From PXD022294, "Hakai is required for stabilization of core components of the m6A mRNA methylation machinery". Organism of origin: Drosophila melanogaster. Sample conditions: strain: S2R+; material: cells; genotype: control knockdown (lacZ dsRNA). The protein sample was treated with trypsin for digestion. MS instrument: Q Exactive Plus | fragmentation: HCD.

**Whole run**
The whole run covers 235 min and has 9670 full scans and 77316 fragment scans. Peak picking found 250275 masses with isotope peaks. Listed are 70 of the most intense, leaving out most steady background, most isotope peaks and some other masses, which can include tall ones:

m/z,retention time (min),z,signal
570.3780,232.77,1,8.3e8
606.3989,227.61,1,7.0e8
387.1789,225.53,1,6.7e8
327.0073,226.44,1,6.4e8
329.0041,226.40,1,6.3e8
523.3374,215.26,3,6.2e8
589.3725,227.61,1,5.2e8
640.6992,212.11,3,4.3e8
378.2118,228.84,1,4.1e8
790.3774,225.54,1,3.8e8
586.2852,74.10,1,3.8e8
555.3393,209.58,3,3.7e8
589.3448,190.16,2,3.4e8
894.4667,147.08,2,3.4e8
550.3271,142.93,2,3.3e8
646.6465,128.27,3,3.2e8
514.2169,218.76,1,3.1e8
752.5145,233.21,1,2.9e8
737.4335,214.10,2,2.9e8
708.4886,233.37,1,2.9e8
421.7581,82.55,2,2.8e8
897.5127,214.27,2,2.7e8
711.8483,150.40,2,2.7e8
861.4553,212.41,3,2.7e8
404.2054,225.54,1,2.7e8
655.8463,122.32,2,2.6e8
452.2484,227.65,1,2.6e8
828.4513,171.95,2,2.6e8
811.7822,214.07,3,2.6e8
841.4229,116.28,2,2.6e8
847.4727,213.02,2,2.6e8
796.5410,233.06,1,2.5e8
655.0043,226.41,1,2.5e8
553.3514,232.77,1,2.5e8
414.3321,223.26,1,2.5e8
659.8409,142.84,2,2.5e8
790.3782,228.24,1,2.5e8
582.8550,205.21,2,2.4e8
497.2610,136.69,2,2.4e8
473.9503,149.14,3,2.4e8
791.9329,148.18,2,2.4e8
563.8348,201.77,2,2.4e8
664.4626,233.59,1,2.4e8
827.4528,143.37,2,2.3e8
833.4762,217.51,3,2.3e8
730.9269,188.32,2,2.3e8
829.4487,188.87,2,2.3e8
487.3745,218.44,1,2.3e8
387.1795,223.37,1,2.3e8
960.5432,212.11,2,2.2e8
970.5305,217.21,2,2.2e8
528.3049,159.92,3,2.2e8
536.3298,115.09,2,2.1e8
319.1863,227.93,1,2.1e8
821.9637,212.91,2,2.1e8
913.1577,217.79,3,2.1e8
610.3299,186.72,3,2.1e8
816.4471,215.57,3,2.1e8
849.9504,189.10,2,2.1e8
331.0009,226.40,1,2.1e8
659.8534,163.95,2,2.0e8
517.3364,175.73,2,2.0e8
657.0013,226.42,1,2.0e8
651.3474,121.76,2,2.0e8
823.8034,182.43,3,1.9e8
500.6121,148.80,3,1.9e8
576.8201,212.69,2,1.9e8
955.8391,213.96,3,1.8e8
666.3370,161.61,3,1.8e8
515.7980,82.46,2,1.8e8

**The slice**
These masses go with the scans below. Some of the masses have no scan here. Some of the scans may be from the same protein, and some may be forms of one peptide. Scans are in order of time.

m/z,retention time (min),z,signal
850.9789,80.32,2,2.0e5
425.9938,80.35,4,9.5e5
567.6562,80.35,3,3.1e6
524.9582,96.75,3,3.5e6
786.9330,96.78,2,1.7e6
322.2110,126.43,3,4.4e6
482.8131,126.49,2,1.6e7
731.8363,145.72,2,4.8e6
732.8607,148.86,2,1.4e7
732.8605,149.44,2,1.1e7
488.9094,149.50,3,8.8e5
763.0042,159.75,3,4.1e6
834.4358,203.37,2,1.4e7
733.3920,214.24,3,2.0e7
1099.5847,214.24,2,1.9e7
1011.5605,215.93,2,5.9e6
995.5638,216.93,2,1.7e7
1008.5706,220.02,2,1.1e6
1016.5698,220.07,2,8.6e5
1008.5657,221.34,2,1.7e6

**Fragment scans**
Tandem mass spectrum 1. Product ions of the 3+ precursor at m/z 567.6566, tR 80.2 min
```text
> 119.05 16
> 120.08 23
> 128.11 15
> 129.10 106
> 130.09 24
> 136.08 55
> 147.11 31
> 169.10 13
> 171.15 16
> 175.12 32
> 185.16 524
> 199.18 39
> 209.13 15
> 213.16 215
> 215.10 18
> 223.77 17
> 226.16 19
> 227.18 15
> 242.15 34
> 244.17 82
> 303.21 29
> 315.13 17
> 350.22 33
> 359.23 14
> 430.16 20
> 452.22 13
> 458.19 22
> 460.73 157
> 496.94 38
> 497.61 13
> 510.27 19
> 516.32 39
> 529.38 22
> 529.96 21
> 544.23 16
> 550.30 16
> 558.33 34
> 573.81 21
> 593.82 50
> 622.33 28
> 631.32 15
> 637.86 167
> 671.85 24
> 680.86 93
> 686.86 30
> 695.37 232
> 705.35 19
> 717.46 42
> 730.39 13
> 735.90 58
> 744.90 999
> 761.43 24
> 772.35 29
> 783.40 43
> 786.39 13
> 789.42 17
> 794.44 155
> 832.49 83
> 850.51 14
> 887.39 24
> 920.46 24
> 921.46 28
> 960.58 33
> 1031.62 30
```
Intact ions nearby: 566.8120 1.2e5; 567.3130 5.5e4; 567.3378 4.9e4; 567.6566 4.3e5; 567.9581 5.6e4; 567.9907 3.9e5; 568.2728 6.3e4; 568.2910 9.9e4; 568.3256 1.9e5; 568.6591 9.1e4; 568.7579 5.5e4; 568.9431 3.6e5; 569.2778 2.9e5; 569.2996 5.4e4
Labelled peaks: y1 = 147.11, y2 = 303.21, y4 = 529.38, y6 = 717.46, y6 2+ = 359.23, y7 = 832.49, y8 = 960.58, y9 = 1031.62, y9 2+ = 516.32, y11 2+ = 637.86, y12 2+ = 695.37, y13 2+ = 744.90, y13 3+ = 496.94, y14 2+ = 794.44, y14 3+ = 529.96, b2 = 213.16, y1-H2O = 129.10, y1-NH3 = 130.09, y12-NH3 2+ = 686.86, y13-H2O 2+ = 735.90, a2 = 185.16, int LI-CO = 199.18, int VD = 215.10, int LI = 227.18, int NEA = 315.13, int DNEA = 430.16, int VDNE = 458.19
Candidate sequences: {"LVVDNEAKDSTLIRK": "high"}
Protein: Nuclear pore complex protein Nup160 homolog (Nup160, Q9VKJ3)

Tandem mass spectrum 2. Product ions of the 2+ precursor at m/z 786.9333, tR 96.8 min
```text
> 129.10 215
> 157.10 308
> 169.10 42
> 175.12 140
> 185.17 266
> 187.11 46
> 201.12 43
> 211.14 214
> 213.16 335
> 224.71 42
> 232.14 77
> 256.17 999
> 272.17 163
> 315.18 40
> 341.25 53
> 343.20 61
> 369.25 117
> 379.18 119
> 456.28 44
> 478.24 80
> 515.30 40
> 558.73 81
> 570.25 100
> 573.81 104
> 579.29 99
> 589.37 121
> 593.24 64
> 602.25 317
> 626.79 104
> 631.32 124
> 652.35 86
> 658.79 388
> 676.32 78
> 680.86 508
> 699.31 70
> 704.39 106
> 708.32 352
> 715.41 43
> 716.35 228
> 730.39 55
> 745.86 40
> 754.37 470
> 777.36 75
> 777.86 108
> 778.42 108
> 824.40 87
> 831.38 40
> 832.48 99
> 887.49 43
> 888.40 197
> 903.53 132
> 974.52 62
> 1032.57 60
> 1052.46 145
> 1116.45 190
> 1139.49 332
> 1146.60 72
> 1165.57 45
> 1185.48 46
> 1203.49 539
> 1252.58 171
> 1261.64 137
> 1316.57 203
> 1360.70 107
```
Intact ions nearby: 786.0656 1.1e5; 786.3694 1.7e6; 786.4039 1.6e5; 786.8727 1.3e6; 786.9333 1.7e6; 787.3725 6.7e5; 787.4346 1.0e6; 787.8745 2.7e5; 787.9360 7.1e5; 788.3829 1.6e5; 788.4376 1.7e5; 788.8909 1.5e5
Relative to scan 1, the neutral mass is about 128.10 Da lighter. Recurring here: that scan's b2. Shifted by that mass: that scan's y2 to 175.12 (y1 here), y6 to 589.37 (y5 here), y7 to 704.39 (y6 here), y8 to 832.48 (y7 here), y9 to 903.53 (y8 here).
Labelled peaks: y1 = 175.12, y5 = 589.37, y6 = 704.39, y7 = 832.48, y8 = 903.53, y9 = 1032.57, y10 = 1146.60, y10 2+ = 573.81, y11 = 1261.64, y11 2+ = 631.32, y12 = 1360.70, y12 2+ = 680.86, y13 2+ = 730.39, b2 = 213.16, a2 = 185.17, p-NH3 2+ = 778.42
Candidate sequences: {"LVVDNEAKDSTLIR": "high"}
Protein: Nuclear pore complex protein Nup160 homolog (Nup160, Q9VKJ3)
Likely co-fragmented peptide: GVVISC[+125.0477]GDHTVM[+15.9949]GR, charge 2, m/z 786.37; its peaks: b2 = 157.10, y2 = 232.14, b3 = 256.17, b4 = 369.25, y3 = 379.18, b5 = 456.28, y4 = 478.24, y5 = 579.29, y6 = 716.35, y7 = 831.38, y8 = 888.40, y9 = 1116.45, y10 = 1203.49, y11 = 1316.57

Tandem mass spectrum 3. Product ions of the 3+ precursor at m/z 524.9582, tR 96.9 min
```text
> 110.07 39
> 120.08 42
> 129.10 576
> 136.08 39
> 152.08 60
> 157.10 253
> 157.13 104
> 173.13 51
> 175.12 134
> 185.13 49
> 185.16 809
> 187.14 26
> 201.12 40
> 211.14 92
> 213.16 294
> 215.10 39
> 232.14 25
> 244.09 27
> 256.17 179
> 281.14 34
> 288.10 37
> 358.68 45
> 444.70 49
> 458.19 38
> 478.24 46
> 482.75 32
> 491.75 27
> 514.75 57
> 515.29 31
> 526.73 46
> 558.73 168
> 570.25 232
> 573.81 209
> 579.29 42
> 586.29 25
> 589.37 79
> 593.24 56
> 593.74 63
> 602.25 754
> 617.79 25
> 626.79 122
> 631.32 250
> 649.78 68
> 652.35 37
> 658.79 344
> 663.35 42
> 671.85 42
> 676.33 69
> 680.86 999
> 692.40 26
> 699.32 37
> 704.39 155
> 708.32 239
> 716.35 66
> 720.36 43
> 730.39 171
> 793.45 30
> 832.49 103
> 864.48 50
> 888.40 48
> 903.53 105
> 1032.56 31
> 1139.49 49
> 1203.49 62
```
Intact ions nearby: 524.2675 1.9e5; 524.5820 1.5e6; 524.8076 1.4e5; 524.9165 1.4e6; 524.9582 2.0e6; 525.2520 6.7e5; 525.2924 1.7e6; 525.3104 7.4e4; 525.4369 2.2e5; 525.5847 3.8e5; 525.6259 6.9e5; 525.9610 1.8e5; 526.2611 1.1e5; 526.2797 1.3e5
Same neutral mass as scan 2, at another charge and at about the same time. Recurring here: that scan's y6, y7, y8, y9, y10 2+, y11 2+, y12 2+ and y13 2+.
Labelled peaks: y1 = 175.12, y5 = 589.37, y6 = 704.39, y7 = 832.49, y8 = 903.53, y9 = 1032.56, y10 2+ = 573.81, y11 2+ = 631.32, y12 2+ = 680.86, y13 2+ = 730.39, b2 = 213.16, y12-H2O 2+ = 671.85, a2 = 185.16, int VD = 215.10, int NE = 244.09, int VDNE = 458.19
Candidate sequences: {"LVVDNEAKDSTLIR": "high"}
Protein: Nuclear pore complex protein Nup160 homolog (Nup160, Q9VKJ3)
Likely co-fragmented peptide: GVVISC[+125.0477]GDHTVM[+15.9949]GR, charge 3, m/z 524.58; its peaks: b2 = 157.10, y2 = 232.14, b3 = 256.17, y4 = 478.24, y5 = 579.29, y6 = 716.35, y8 = 888.40, y10 = 1203.49

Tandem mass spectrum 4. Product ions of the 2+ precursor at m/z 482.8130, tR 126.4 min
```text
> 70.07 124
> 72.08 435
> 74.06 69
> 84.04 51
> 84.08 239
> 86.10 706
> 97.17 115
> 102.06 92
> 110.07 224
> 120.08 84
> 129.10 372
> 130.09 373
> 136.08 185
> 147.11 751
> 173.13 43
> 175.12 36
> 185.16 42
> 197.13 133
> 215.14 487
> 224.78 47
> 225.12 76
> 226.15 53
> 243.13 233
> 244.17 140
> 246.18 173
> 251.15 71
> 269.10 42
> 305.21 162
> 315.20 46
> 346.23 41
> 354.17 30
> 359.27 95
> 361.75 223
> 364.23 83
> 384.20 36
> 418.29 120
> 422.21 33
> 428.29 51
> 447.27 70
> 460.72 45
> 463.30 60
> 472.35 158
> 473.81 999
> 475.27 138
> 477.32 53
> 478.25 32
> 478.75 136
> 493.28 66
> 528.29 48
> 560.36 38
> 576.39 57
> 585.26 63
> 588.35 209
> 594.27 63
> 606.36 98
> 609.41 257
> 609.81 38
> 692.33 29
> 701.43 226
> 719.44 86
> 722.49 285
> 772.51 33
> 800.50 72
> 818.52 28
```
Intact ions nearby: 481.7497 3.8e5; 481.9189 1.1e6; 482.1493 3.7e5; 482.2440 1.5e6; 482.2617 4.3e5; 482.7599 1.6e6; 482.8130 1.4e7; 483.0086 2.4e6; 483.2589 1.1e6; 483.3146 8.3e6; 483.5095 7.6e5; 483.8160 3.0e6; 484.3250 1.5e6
Labelled peaks: y1 = 147.11, y2 = 246.18, y3 = 359.27, y4 = 472.35, y5 = 609.41, y5 2+ = 305.21, y6 = 722.49, y6 2+ = 361.75, y7 2+ = 418.29, b2 = 243.13, b4 = 493.28, b5 = 606.36, b6 = 719.44, b7 = 818.52, y1-H2O = 129.10, y1-NH3 = 130.09, b2-H2O = 225.12, b4-H2O = 475.27, b5-H2O = 588.35, b6-H2O = 701.43, b7-H2O = 800.50, a1 = 102.06, a2 = 215.14, p-H2O 2+ = 473.81, int LH = 251.15, int LLH = 364.23, int HLLV = 463.30, int LLHL = 477.32, imm. V = 72.08, imm. E-H2O = 84.04, imm. K-NH3 = 84.08, imm. L/I = 86.10, imm. H = 110.07
Candidate sequences: {"ELLHLLVK": "high"}
Protein: Nuclear pore complex protein Nup160 homolog (Nup160, Q9VKJ3)

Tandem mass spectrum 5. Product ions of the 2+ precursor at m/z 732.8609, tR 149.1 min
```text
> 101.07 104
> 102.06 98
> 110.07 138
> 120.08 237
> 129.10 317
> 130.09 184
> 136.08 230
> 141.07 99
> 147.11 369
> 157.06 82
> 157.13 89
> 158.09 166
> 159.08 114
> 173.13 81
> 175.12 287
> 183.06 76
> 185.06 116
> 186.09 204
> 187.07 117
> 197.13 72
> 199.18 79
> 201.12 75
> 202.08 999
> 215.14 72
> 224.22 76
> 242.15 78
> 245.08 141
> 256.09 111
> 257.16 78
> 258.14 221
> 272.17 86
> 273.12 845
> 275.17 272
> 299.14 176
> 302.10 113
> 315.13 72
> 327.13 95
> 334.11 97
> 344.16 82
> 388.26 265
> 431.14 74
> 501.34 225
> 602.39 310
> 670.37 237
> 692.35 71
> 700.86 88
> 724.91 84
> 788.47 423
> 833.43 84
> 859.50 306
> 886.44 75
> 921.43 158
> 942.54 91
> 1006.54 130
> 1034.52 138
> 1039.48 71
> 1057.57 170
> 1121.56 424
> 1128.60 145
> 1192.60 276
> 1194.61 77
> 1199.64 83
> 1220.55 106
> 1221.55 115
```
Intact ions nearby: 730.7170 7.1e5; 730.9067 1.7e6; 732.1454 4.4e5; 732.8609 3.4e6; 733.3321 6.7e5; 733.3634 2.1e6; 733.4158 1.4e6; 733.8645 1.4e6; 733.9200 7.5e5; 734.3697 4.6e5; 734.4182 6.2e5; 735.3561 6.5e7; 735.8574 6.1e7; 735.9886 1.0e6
Labelled peaks: y1 = 147.11, y2 = 275.17, y3 = 388.26, y4 = 501.34, y5 = 602.39, y6 = 788.47, y7 = 859.50, y8 = 1006.54, y9 = 1121.56, y10 = 1192.60, b2 = 202.08, b3 = 273.12, b4 = 344.16, y1-H2O = 129.10, y1-NH3 = 130.09, y2-H2O = 257.16, y2-NH3 = 258.14, y8-CH4SO = 942.54, y9-CH4SO = 1057.57, y10-CH4SO = 1128.60, y11-CH4SO = 1199.64, b2-NH3 = 185.06, b3-NH3 = 256.09, b4-NH3 = 327.13, p-CH4SO 2+ = 700.86, int NA-CO = 158.09, int AD-CO = 159.08, int NA = 186.09, int AD = 187.07, int TL-H2O = 197.13, int TL = 215.14, int LQ = 242.15, int ADM[+15.9949] = 334.11, imm. Q = 101.07
Candidate sequences: {"SNAADM[+15.9949]AWTLLQK": "high"}
Protein: Nuclear pore complex protein Nup160 homolog (Nup160, Q9VKJ3)

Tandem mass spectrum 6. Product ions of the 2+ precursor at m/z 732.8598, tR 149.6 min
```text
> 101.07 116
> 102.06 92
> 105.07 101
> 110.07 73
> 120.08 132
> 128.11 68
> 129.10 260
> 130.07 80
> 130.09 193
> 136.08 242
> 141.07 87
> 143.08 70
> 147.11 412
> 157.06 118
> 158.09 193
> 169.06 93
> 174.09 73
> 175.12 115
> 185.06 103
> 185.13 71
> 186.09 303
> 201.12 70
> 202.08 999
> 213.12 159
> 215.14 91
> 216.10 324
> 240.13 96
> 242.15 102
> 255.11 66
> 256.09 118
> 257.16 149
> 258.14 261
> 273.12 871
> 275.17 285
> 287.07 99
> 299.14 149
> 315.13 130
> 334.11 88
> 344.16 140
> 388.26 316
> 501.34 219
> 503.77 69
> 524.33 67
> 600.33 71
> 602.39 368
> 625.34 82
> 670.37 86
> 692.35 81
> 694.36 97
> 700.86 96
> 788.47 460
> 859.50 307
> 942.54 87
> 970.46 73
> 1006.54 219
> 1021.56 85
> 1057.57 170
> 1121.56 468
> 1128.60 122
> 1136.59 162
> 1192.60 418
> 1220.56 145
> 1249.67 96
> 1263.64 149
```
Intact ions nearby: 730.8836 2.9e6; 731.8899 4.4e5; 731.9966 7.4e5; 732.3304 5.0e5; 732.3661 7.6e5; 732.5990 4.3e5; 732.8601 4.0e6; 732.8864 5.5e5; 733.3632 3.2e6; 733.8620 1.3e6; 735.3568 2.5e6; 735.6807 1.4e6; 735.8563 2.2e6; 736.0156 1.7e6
Same precursor as scan 5 and at about the same time. The peaks in common include scan 5's y3, y4, y5, y6, y7, y8, y9 and y10.
Labelled peaks: y1 = 147.11, y2 = 275.17, y3 = 388.26, y4 = 501.34, y5 = 602.39, y6 = 788.47, y7 = 859.50, y8 = 1006.54, y8 2+ = 503.77, y9 = 1121.56, y10 = 1192.60, y11 = 1263.64, b2 = 202.08, b3 = 273.12, b4 = 344.16, y1-H2O = 129.10, y1-NH3 = 130.09, y2-H2O = 257.16, y2-NH3 = 258.14, y8-CH4SO = 942.54, y9-CH4SO = 1057.57, y10-CH4SO = 1128.60, b2-NH3 = 185.06, b3-H2O = 255.11, b3-NH3 = 256.09, a2 = 174.09, p-CH4SO 2+ = 700.86, int AA = 143.08, int NA-CO = 158.09, int NA = 186.09, int TL = 215.14, int LQ = 242.15, int ADM[+15.9949] = 334.11, imm. Q = 101.07
Candidate sequences: {"SNAADM[+15.9949]AWTLLQK": "high"}
Protein: Nuclear pore complex protein Nup160 homolog (Nup160, Q9VKJ3)

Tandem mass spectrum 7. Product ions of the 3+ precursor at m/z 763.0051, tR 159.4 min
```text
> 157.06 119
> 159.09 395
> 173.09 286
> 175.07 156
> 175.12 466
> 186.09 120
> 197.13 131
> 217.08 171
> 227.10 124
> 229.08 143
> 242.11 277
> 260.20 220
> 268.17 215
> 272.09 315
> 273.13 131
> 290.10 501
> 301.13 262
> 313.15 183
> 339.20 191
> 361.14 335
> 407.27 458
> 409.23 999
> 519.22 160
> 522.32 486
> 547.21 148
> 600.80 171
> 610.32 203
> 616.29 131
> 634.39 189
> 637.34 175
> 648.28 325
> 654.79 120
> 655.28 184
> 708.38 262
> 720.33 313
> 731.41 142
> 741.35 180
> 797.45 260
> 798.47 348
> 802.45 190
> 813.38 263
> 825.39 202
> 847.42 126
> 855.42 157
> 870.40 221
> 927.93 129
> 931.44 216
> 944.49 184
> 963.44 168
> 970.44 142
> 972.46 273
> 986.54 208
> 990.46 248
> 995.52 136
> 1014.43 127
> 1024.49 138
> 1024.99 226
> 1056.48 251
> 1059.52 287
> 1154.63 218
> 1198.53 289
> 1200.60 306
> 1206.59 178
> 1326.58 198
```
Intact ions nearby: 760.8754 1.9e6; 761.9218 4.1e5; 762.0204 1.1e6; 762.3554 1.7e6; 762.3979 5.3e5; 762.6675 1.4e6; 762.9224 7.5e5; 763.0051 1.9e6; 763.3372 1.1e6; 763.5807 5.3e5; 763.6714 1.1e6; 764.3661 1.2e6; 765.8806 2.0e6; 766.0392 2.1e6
Labelled peaks: y1 = 175.12, y3 = 409.23, y4 = 522.32, y5 = 637.34, y6 = 708.38, y7 = 855.42, y8 = 970.44, y10 = 1198.53, y11 = 1326.58, y12 2+ = 720.33, y13 2+ = 813.38, y14 2+ = 870.40, y15 2+ = 963.44, b2 = 175.07, b3 = 290.10, b4 = 361.14, b5 = 547.21, y11-H2O 2+ = 654.79, y11-NH3 2+ = 655.28, y15-CH4SO 2+ = 931.44, b2-H2O = 157.06, b3-H2O = 272.09, a5 = 519.22, int WN-CO = 273.13, int WN = 301.13, imm. W = 159.09
Candidate sequences: {"SSDAWNWLQNNDM[+15.9949]ADLPHR picked at isotope +1": "high"}
Protein: Nuclear pore complex protein Nup160 homolog (Nup160, Q9VKJ3)

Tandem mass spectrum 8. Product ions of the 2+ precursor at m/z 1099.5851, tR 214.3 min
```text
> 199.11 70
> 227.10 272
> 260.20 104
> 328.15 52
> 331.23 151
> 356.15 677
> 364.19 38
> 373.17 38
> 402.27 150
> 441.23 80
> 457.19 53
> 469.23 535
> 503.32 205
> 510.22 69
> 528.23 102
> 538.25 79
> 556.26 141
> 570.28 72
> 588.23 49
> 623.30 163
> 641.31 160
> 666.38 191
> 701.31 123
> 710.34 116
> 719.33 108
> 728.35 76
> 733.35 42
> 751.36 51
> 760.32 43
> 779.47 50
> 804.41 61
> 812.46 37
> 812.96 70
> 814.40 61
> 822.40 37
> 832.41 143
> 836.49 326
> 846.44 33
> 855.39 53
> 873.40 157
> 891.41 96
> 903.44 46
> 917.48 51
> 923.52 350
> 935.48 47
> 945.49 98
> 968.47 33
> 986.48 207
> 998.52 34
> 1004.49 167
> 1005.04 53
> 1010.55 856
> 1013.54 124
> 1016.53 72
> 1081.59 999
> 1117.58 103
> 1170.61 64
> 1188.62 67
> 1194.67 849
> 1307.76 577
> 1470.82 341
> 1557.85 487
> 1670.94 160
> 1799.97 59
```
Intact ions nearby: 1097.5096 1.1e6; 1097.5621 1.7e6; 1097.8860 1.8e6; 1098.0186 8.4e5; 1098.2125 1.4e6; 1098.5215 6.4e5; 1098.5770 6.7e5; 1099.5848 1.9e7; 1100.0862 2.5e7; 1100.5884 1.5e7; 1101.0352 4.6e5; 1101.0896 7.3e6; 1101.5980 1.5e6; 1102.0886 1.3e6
Labelled peaks: y2 = 260.20, y3 = 331.23, y4 = 402.27, y5 = 503.32, y6 = 666.38, y7 = 779.47, y8 = 836.49, y9 = 923.52, y10 = 1010.55, y11 = 1081.59, y12 = 1194.67, y13 = 1307.76, y14 = 1470.82, y15 = 1557.85, y16 = 1670.94, y17 = 1799.97, y19 2+ = 1013.54, b5 = 528.23, b6 = 641.31, b7 = 728.35, b8 = 891.41, b9 = 1004.49, b10 = 1117.58, b11 = 1188.62, y19-NH3 2+ = 1005.04, b5-H2O = 510.22, b6-H2O = 623.30, b7-H2O = 710.34, b8-H2O = 873.40, b9-H2O = 986.48, b11-H2O = 1170.61, int TP = 199.11, int PE = 227.10, int TPE = 328.15, int PEE = 356.15, int LSY = 364.19, int TPEE = 457.19, int PEEL = 469.23, int PEELS = 556.26, int PEELSY = 719.33
Candidate sequences: {"ATPEELSYLLASSGLYTAALK": "high"}
Protein: Nuclear pore complex protein Nup160 homolog (Nup160, Q9VKJ3)

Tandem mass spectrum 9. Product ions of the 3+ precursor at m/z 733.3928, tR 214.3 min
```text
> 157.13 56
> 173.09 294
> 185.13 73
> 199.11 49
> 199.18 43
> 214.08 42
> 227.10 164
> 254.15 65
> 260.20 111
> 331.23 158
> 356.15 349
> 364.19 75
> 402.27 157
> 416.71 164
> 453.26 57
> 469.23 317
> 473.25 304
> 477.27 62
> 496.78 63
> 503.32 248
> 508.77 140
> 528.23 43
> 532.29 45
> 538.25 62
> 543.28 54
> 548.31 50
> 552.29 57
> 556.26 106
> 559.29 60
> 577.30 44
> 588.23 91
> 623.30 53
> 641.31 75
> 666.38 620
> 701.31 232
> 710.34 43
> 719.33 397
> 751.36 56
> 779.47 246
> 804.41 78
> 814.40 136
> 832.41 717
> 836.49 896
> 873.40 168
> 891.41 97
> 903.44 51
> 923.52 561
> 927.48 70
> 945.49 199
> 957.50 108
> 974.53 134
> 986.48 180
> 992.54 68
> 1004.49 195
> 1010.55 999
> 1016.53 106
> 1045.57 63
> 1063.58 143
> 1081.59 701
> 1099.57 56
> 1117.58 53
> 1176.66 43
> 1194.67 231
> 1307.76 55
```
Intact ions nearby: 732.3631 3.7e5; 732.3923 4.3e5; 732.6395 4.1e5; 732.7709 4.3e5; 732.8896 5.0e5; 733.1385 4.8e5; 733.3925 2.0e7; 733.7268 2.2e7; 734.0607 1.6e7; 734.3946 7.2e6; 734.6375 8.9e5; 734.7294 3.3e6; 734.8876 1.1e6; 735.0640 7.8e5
Same neutral mass as scan 8, in a different charge state and at about the same time. The peaks in common include that scan's y6, y7, y8, y9, y10, y11, y12 and y13.
Labelled peaks: y2 = 260.20, y3 = 331.23, y4 = 402.27, y5 = 503.32, y6 = 666.38, y7 = 779.47, y8 = 836.49, y9 = 923.52, y10 = 1010.55, y11 = 1081.59, y12 = 1194.67, y13 = 1307.76, b2 = 173.09, b5 = 528.23, b6 = 641.31, b8 = 891.41, b9 = 1004.49, b10 = 1117.58, y9-H2O 2+ = 453.26, y10-H2O = 992.54, y10-H2O 2+ = 496.78, y11-H2O = 1063.58, y11-H2O 2+ = 532.29, y12-H2O = 1176.66, b6-H2O = 623.30, b7-H2O = 710.34, b8-H2O = 873.40, b9-H2O = 986.48, b10-H2O = 1099.57, int LA-CO = 157.13, int LA = 185.13, int TP = 199.11, int PE = 227.10, int PEE = 356.15, int LSY = 364.19, int PEEL = 469.23, int LSYL = 477.27, int PEELS = 556.26, int PEELSY = 719.33
Candidate sequences: {"ATPEELSYLLASSGLYTAALK": "high"}
Protein: Nuclear pore complex protein Nup160 homolog (Nup160, Q9VKJ3)

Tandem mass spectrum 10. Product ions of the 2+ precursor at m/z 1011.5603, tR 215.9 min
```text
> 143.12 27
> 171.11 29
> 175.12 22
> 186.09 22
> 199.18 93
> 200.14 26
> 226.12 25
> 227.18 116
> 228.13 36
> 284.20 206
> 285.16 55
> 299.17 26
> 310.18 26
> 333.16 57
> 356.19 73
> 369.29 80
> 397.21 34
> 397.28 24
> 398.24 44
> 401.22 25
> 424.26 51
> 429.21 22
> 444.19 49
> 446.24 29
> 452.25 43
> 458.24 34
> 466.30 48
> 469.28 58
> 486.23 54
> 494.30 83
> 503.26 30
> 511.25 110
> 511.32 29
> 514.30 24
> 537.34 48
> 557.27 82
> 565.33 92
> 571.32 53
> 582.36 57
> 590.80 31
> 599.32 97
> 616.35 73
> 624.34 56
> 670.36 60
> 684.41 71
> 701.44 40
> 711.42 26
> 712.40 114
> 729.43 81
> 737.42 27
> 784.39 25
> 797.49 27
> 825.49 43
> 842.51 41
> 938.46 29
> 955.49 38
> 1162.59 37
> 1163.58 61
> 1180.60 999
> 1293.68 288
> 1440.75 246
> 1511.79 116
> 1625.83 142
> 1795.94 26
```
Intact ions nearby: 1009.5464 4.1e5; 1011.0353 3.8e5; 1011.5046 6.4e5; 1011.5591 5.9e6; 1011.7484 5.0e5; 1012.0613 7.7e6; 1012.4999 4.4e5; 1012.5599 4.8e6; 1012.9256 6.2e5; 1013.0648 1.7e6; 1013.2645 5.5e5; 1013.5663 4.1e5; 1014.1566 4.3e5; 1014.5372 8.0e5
Labelled peaks: y2 = 310.18, y3 = 397.21, y4 = 511.25, y5 = 624.34, y6 = 737.42, y7 = 955.49, y9 = 1180.60, y9 2+ = 590.80, y10 = 1293.68, y11 = 1440.75, y12 = 1511.79, y13 = 1625.83, y15 = 1795.94, b2 = 227.18, b3 = 284.20, b4 = 397.28, b5 = 511.32, b6 = 582.36, b7 = 729.43, b8 = 842.51, y7-NH3 = 938.46, y9-H2O = 1162.59, y9-NH3 = 1163.58, b5-NH3 = 494.30, b6-NH3 = 565.33, b7-H2O = 711.42, b7-NH3 = 712.40, b8-NH3 = 825.49, a2 = 199.18, a4 = 369.29, a7 = 701.44, int LG-CO = 143.12, int LG = 171.11, int NA = 186.09, int LN-CO = 200.14, int PQ = 226.12, int LN = 228.13, int GLN = 285.16, int LNA = 299.17, int NAF = 333.16, int GLNA = 356.19, int LGLN = 398.24, int PQW[+31.9898] = 444.19, int LNAF = 446.24, int LPQW[+31.9898] = 557.27, int PQW[+31.9898]LI = 670.36, int PQW[+31.9898]LIN = 784.39
Candidate sequences: {"LLGLNAFLPQW[+31.9898]LINSYK": "fairly high"}
Protein: Nuclear pore complex protein Nup160 homolog (Nup160, Q9VKJ3)

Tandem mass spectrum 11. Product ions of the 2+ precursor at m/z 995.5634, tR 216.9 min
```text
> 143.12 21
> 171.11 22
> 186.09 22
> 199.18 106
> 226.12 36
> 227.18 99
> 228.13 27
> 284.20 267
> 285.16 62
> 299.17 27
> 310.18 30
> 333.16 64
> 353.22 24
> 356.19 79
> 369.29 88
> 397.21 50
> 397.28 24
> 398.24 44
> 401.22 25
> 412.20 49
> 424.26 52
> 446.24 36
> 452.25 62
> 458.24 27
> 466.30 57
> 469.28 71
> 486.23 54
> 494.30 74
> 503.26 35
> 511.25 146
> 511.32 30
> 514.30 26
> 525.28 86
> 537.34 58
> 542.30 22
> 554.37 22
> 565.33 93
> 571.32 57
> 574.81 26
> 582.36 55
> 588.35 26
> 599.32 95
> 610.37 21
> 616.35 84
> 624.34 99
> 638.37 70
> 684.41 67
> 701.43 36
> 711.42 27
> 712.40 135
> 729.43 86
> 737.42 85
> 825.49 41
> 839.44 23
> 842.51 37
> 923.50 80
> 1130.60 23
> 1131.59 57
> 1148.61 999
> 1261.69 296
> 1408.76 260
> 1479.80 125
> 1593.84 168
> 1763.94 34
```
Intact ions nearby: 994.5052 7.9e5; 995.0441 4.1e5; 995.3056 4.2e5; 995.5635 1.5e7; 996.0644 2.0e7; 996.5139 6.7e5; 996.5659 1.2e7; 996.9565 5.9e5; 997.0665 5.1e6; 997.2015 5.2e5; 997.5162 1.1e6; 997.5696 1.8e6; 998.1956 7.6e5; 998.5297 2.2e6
Relative to scan 10, the neutral mass is about 31.99 Da lighter. Recurring here: that scan's b6, b7, b8, y2, y3, y4, y5 and y6. Shifted by that mass, divided by the ion's charge: that scan's y7 to 923.50, y9 to 1148.61, y9 2+ to 574.81, y10 to 1261.69, y11 to 1408.76.
Labelled peaks: y2 = 310.18, y3 = 397.21, y4 = 511.25, y5 = 624.34, y6 = 737.42, y7 = 923.50, y9 = 1148.61, y9 2+ = 574.81, y10 = 1261.69, y11 = 1408.76, y12 = 1479.80, y13 = 1593.84, y15 = 1763.94, b2 = 227.18, b3 = 284.20, b4 = 397.28, b5 = 511.32, b6 = 582.36, b7 = 729.43, b8 = 842.51, y9-H2O = 1130.60, y9-NH3 = 1131.59, b5-NH3 = 494.30, b6-NH3 = 565.33, b7-H2O = 711.42, b7-NH3 = 712.40, b8-NH3 = 825.49, a2 = 199.18, a4 = 369.29, a6 = 554.37, a7 = 701.43, int LG-CO = 143.12, int LG = 171.11, int NA = 186.09, int PQ = 226.12, int LN = 228.13, int GLN = 285.16, int LNA = 299.17, int NAF = 333.16, int GLNA = 356.19, int LGLN = 398.24, int PQW = 412.20, int LNAF = 446.24, int LPQW = 525.28, int PQWLI = 638.37
Candidate sequences: {"LLGLNAFLPQWLINSYK": "high"}
Protein: Nuclear pore complex protein Nup160 homolog (Nup160, Q9VKJ3)

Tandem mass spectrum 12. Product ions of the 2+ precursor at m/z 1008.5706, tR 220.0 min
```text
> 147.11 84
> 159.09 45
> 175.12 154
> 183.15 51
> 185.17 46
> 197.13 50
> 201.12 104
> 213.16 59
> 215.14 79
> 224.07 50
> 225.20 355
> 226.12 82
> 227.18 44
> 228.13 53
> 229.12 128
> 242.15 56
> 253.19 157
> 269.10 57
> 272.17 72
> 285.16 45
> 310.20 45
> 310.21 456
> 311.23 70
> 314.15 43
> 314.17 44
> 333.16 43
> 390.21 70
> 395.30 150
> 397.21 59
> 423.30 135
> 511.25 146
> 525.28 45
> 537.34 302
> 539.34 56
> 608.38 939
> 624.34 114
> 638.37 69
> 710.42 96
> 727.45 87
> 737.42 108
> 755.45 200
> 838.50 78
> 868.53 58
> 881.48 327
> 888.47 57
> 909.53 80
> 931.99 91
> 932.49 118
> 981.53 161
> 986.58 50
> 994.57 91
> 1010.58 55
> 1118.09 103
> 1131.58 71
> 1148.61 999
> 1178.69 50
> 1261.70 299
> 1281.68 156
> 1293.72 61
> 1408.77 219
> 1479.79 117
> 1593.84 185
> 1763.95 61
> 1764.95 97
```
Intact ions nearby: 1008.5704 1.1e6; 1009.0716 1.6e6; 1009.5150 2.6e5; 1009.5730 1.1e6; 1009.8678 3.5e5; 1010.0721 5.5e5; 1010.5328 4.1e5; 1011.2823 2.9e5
Against scan 11, this peptide measures about 26.01 Da heavier. The peaks in common include that scan's y5, y6, y9, y10, y11, y12, y13 and y15. Moved by the same mass: that scan's b2 to 253.19, b3 to 310.21, b4 to 423.30, b5 to 537.34, b6 to 608.38.
Labelled peaks: y1 = 147.11, y3 = 397.21, y4 = 511.25, y5 = 624.34, y6 = 737.42, y9 = 1148.61, y10 = 1261.70, y11 = 1408.77, y12 = 1479.79, y13 = 1593.84, y15 = 1763.95, b2 = 253.19, b3 = 310.21, b4 = 423.30, b5 = 537.34, b6 = 608.38, b7 = 755.45, b8 = 868.53, y9-NH3 = 1131.58, a2 = 225.20, a4 = 395.30, a7 = 727.45, int PQ = 226.12, int LI = 227.18, int LN = 228.13, int GLN = 285.16, int NAF = 333.16, int LPQW = 525.28, int PQWLI = 638.37, imm. W = 159.09, y15 isotope = 1764.95
Candidate sequences: {"[+26.0157]-LLGLNAFLPQWLINSYK": "fairly high"}
Protein: Nuclear pore complex protein Nup160 homolog (Nup160, Q9VKJ3)

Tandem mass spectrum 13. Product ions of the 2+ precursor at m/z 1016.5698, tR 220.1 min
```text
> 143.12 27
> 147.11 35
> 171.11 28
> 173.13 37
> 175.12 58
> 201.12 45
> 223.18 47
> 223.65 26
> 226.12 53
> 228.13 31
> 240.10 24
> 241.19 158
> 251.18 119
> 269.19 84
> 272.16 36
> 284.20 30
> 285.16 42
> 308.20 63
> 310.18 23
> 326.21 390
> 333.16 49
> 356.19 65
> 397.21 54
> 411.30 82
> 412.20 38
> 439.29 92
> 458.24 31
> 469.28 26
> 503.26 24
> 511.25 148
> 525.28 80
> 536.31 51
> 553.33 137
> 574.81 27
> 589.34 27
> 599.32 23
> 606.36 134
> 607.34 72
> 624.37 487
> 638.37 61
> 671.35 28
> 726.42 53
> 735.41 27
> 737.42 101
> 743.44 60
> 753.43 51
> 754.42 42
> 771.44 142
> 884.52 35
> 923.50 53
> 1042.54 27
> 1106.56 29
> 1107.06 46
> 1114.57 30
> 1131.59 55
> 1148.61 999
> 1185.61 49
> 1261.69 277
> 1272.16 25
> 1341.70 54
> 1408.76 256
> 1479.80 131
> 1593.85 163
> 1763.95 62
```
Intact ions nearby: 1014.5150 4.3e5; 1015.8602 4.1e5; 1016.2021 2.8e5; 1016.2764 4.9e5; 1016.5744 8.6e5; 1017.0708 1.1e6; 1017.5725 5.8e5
Relative to scan 11, the neutral mass is about 42.01 Da heavier. Recurring here: scan 11's y7, y9, y9 2+, y10, y11, y12, y13 and y15. Moved by the same mass: scan 11's b2 to 269.19, b3 to 326.21, b4 to 439.29, b5 to 553.33, b6 to 624.37.
Labelled peaks: y1 = 147.11, y2 = 310.18, y3 = 397.21, y4 = 511.25, y6 = 737.42, y7 = 923.50, y9 = 1148.61, y9 2+ = 574.81, y10 = 1261.69, y11 = 1408.76, y12 = 1479.80, y13 = 1593.85, y15 = 1763.95, b2 = 269.19, b3 = 326.21, b4 = 439.29, b5 = 553.33, b6 = 624.37, b7 = 771.44, b8 = 884.52, y9-NH3 = 1131.59, b2-H2O = 251.18, b3-H2O = 308.20, b5-NH3 = 536.31, b6-H2O = 606.36, b6-NH3 = 607.34, b7-H2O = 753.43, b7-NH3 = 754.42, a2 = 241.19, a4 = 411.30, a7 = 743.44, int LG-CO = 143.12, int LG = 171.11, int PQ = 226.12, int LN = 228.13, int LGL = 284.20, int GLN = 285.16, int NAF = 333.16, int GLNA = 356.19, int PQW = 412.20, int LPQW = 525.28, int PQWLI = 638.37
Candidate sequences: {"[+42.0106]-LLGLNAFLPQWLINSYK": "medium"}
Protein: Nuclear pore complex protein Nup160 homolog (Nup160, Q9VKJ3), if the peptide is right

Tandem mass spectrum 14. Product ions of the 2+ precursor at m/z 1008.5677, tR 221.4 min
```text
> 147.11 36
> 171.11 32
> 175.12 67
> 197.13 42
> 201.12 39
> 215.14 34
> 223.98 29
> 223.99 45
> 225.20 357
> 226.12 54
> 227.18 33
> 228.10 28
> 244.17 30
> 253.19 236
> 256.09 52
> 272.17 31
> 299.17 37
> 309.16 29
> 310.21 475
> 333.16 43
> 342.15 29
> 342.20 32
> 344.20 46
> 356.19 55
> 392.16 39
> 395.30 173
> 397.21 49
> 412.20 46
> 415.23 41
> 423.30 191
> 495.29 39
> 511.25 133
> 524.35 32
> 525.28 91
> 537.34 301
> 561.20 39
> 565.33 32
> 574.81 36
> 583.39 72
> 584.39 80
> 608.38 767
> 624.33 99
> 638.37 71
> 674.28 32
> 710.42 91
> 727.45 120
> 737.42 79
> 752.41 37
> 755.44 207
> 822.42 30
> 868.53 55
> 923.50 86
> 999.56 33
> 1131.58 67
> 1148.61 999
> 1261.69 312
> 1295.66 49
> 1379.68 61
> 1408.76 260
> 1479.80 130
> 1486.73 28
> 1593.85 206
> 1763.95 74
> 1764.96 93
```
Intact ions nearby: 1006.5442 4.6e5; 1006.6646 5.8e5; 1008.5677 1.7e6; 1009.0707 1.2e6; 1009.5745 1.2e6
The same precursor as scan 12. Shared peaks include scan 12's y5, y6, y9, y10, y11, y12, y13 and y15.
Labelled peaks: y1 = 147.11, y3 = 397.21, y4 = 511.25, y5 = 624.33, y6 = 737.42, y7 = 923.50, y9 = 1148.61, y9 2+ = 574.81, y10 = 1261.69, y11 = 1408.76, y12 = 1479.80, y13 = 1593.85, y15 = 1763.95, b2 = 253.19, b3 = 310.21, b4 = 423.30, b5 = 537.34, b6 = 608.38, b7 = 755.44, b8 = 868.53, y9-NH3 = 1131.58, a2 = 225.20, a4 = 395.30, a7 = 727.45, p-H2O 2+ = 999.56, int LG = 171.11, int PQ = 226.12, int LI = 227.18, int LNA = 299.17, int NAF = 333.16, int GLNA = 356.19, int PQW = 412.20, int LPQW = 525.28, int PQWLI = 638.37, int PQWLIN = 752.41, y15 isotope = 1764.96
Candidate sequences: {"[+26.0157]-LLGLNAFLPQWLINSYK": "fairly high"}
Protein: Nuclear pore complex protein Nup160 homolog (Nup160, Q9VKJ3)

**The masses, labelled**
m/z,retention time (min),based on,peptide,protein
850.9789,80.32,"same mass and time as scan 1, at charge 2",LVVDNEAKDSTLIRK,Nup160
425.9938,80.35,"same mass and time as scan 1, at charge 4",LVVDNEAKDSTLIRK,Nup160
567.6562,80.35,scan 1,LVVDNEAKDSTLIRK,Nup160
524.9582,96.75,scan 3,LVVDNEAKDSTLIR,Nup160
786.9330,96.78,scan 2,LVVDNEAKDSTLIR,Nup160
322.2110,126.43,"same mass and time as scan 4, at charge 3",ELLHLLVK,Nup160
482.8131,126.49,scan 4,ELLHLLVK,Nup160
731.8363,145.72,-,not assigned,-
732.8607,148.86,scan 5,SNAADM[+15.9949]AWTLLQK,Nup160
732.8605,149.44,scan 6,SNAADM[+15.9949]AWTLLQK,Nup160
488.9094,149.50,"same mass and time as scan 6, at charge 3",SNAADM[+15.9949]AWTLLQK,Nup160
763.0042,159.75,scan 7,SSDAWNWLQNNDM[+15.9949]ADLPHR picked at isotope +1,Nup160
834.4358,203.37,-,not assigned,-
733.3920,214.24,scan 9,ATPEELSYLLASSGLYTAALK,Nup160
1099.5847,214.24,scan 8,ATPEELSYLLASSGLYTAALK,Nup160
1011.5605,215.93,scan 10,LLGLNAFLPQW[+31.9898]LINSYK,Nup160
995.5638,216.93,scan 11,LLGLNAFLPQWLINSYK,Nup160
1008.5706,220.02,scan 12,[+26.0157]-LLGLNAFLPQWLINSYK,Nup160
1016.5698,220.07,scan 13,[+42.0106]-LLGLNAFLPQWLINSYK (uncertain),"Nup160, if the peptide is right"
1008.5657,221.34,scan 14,[+26.0157]-LLGLNAFLPQWLINSYK,Nup160

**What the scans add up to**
- Scans 1, 2, 3, 4, 5, 6, 7, 8, 9, 10, 11, 12 and 14: 7 peptides of Nuclear pore complex protein Nup160 homolog (Nup160, Q9VKJ3). These scans cover residues 1178-1198, 1226-1272, 1278-1294 and 1300-1307 of its 1411 residues. Scan 13 may belong here too.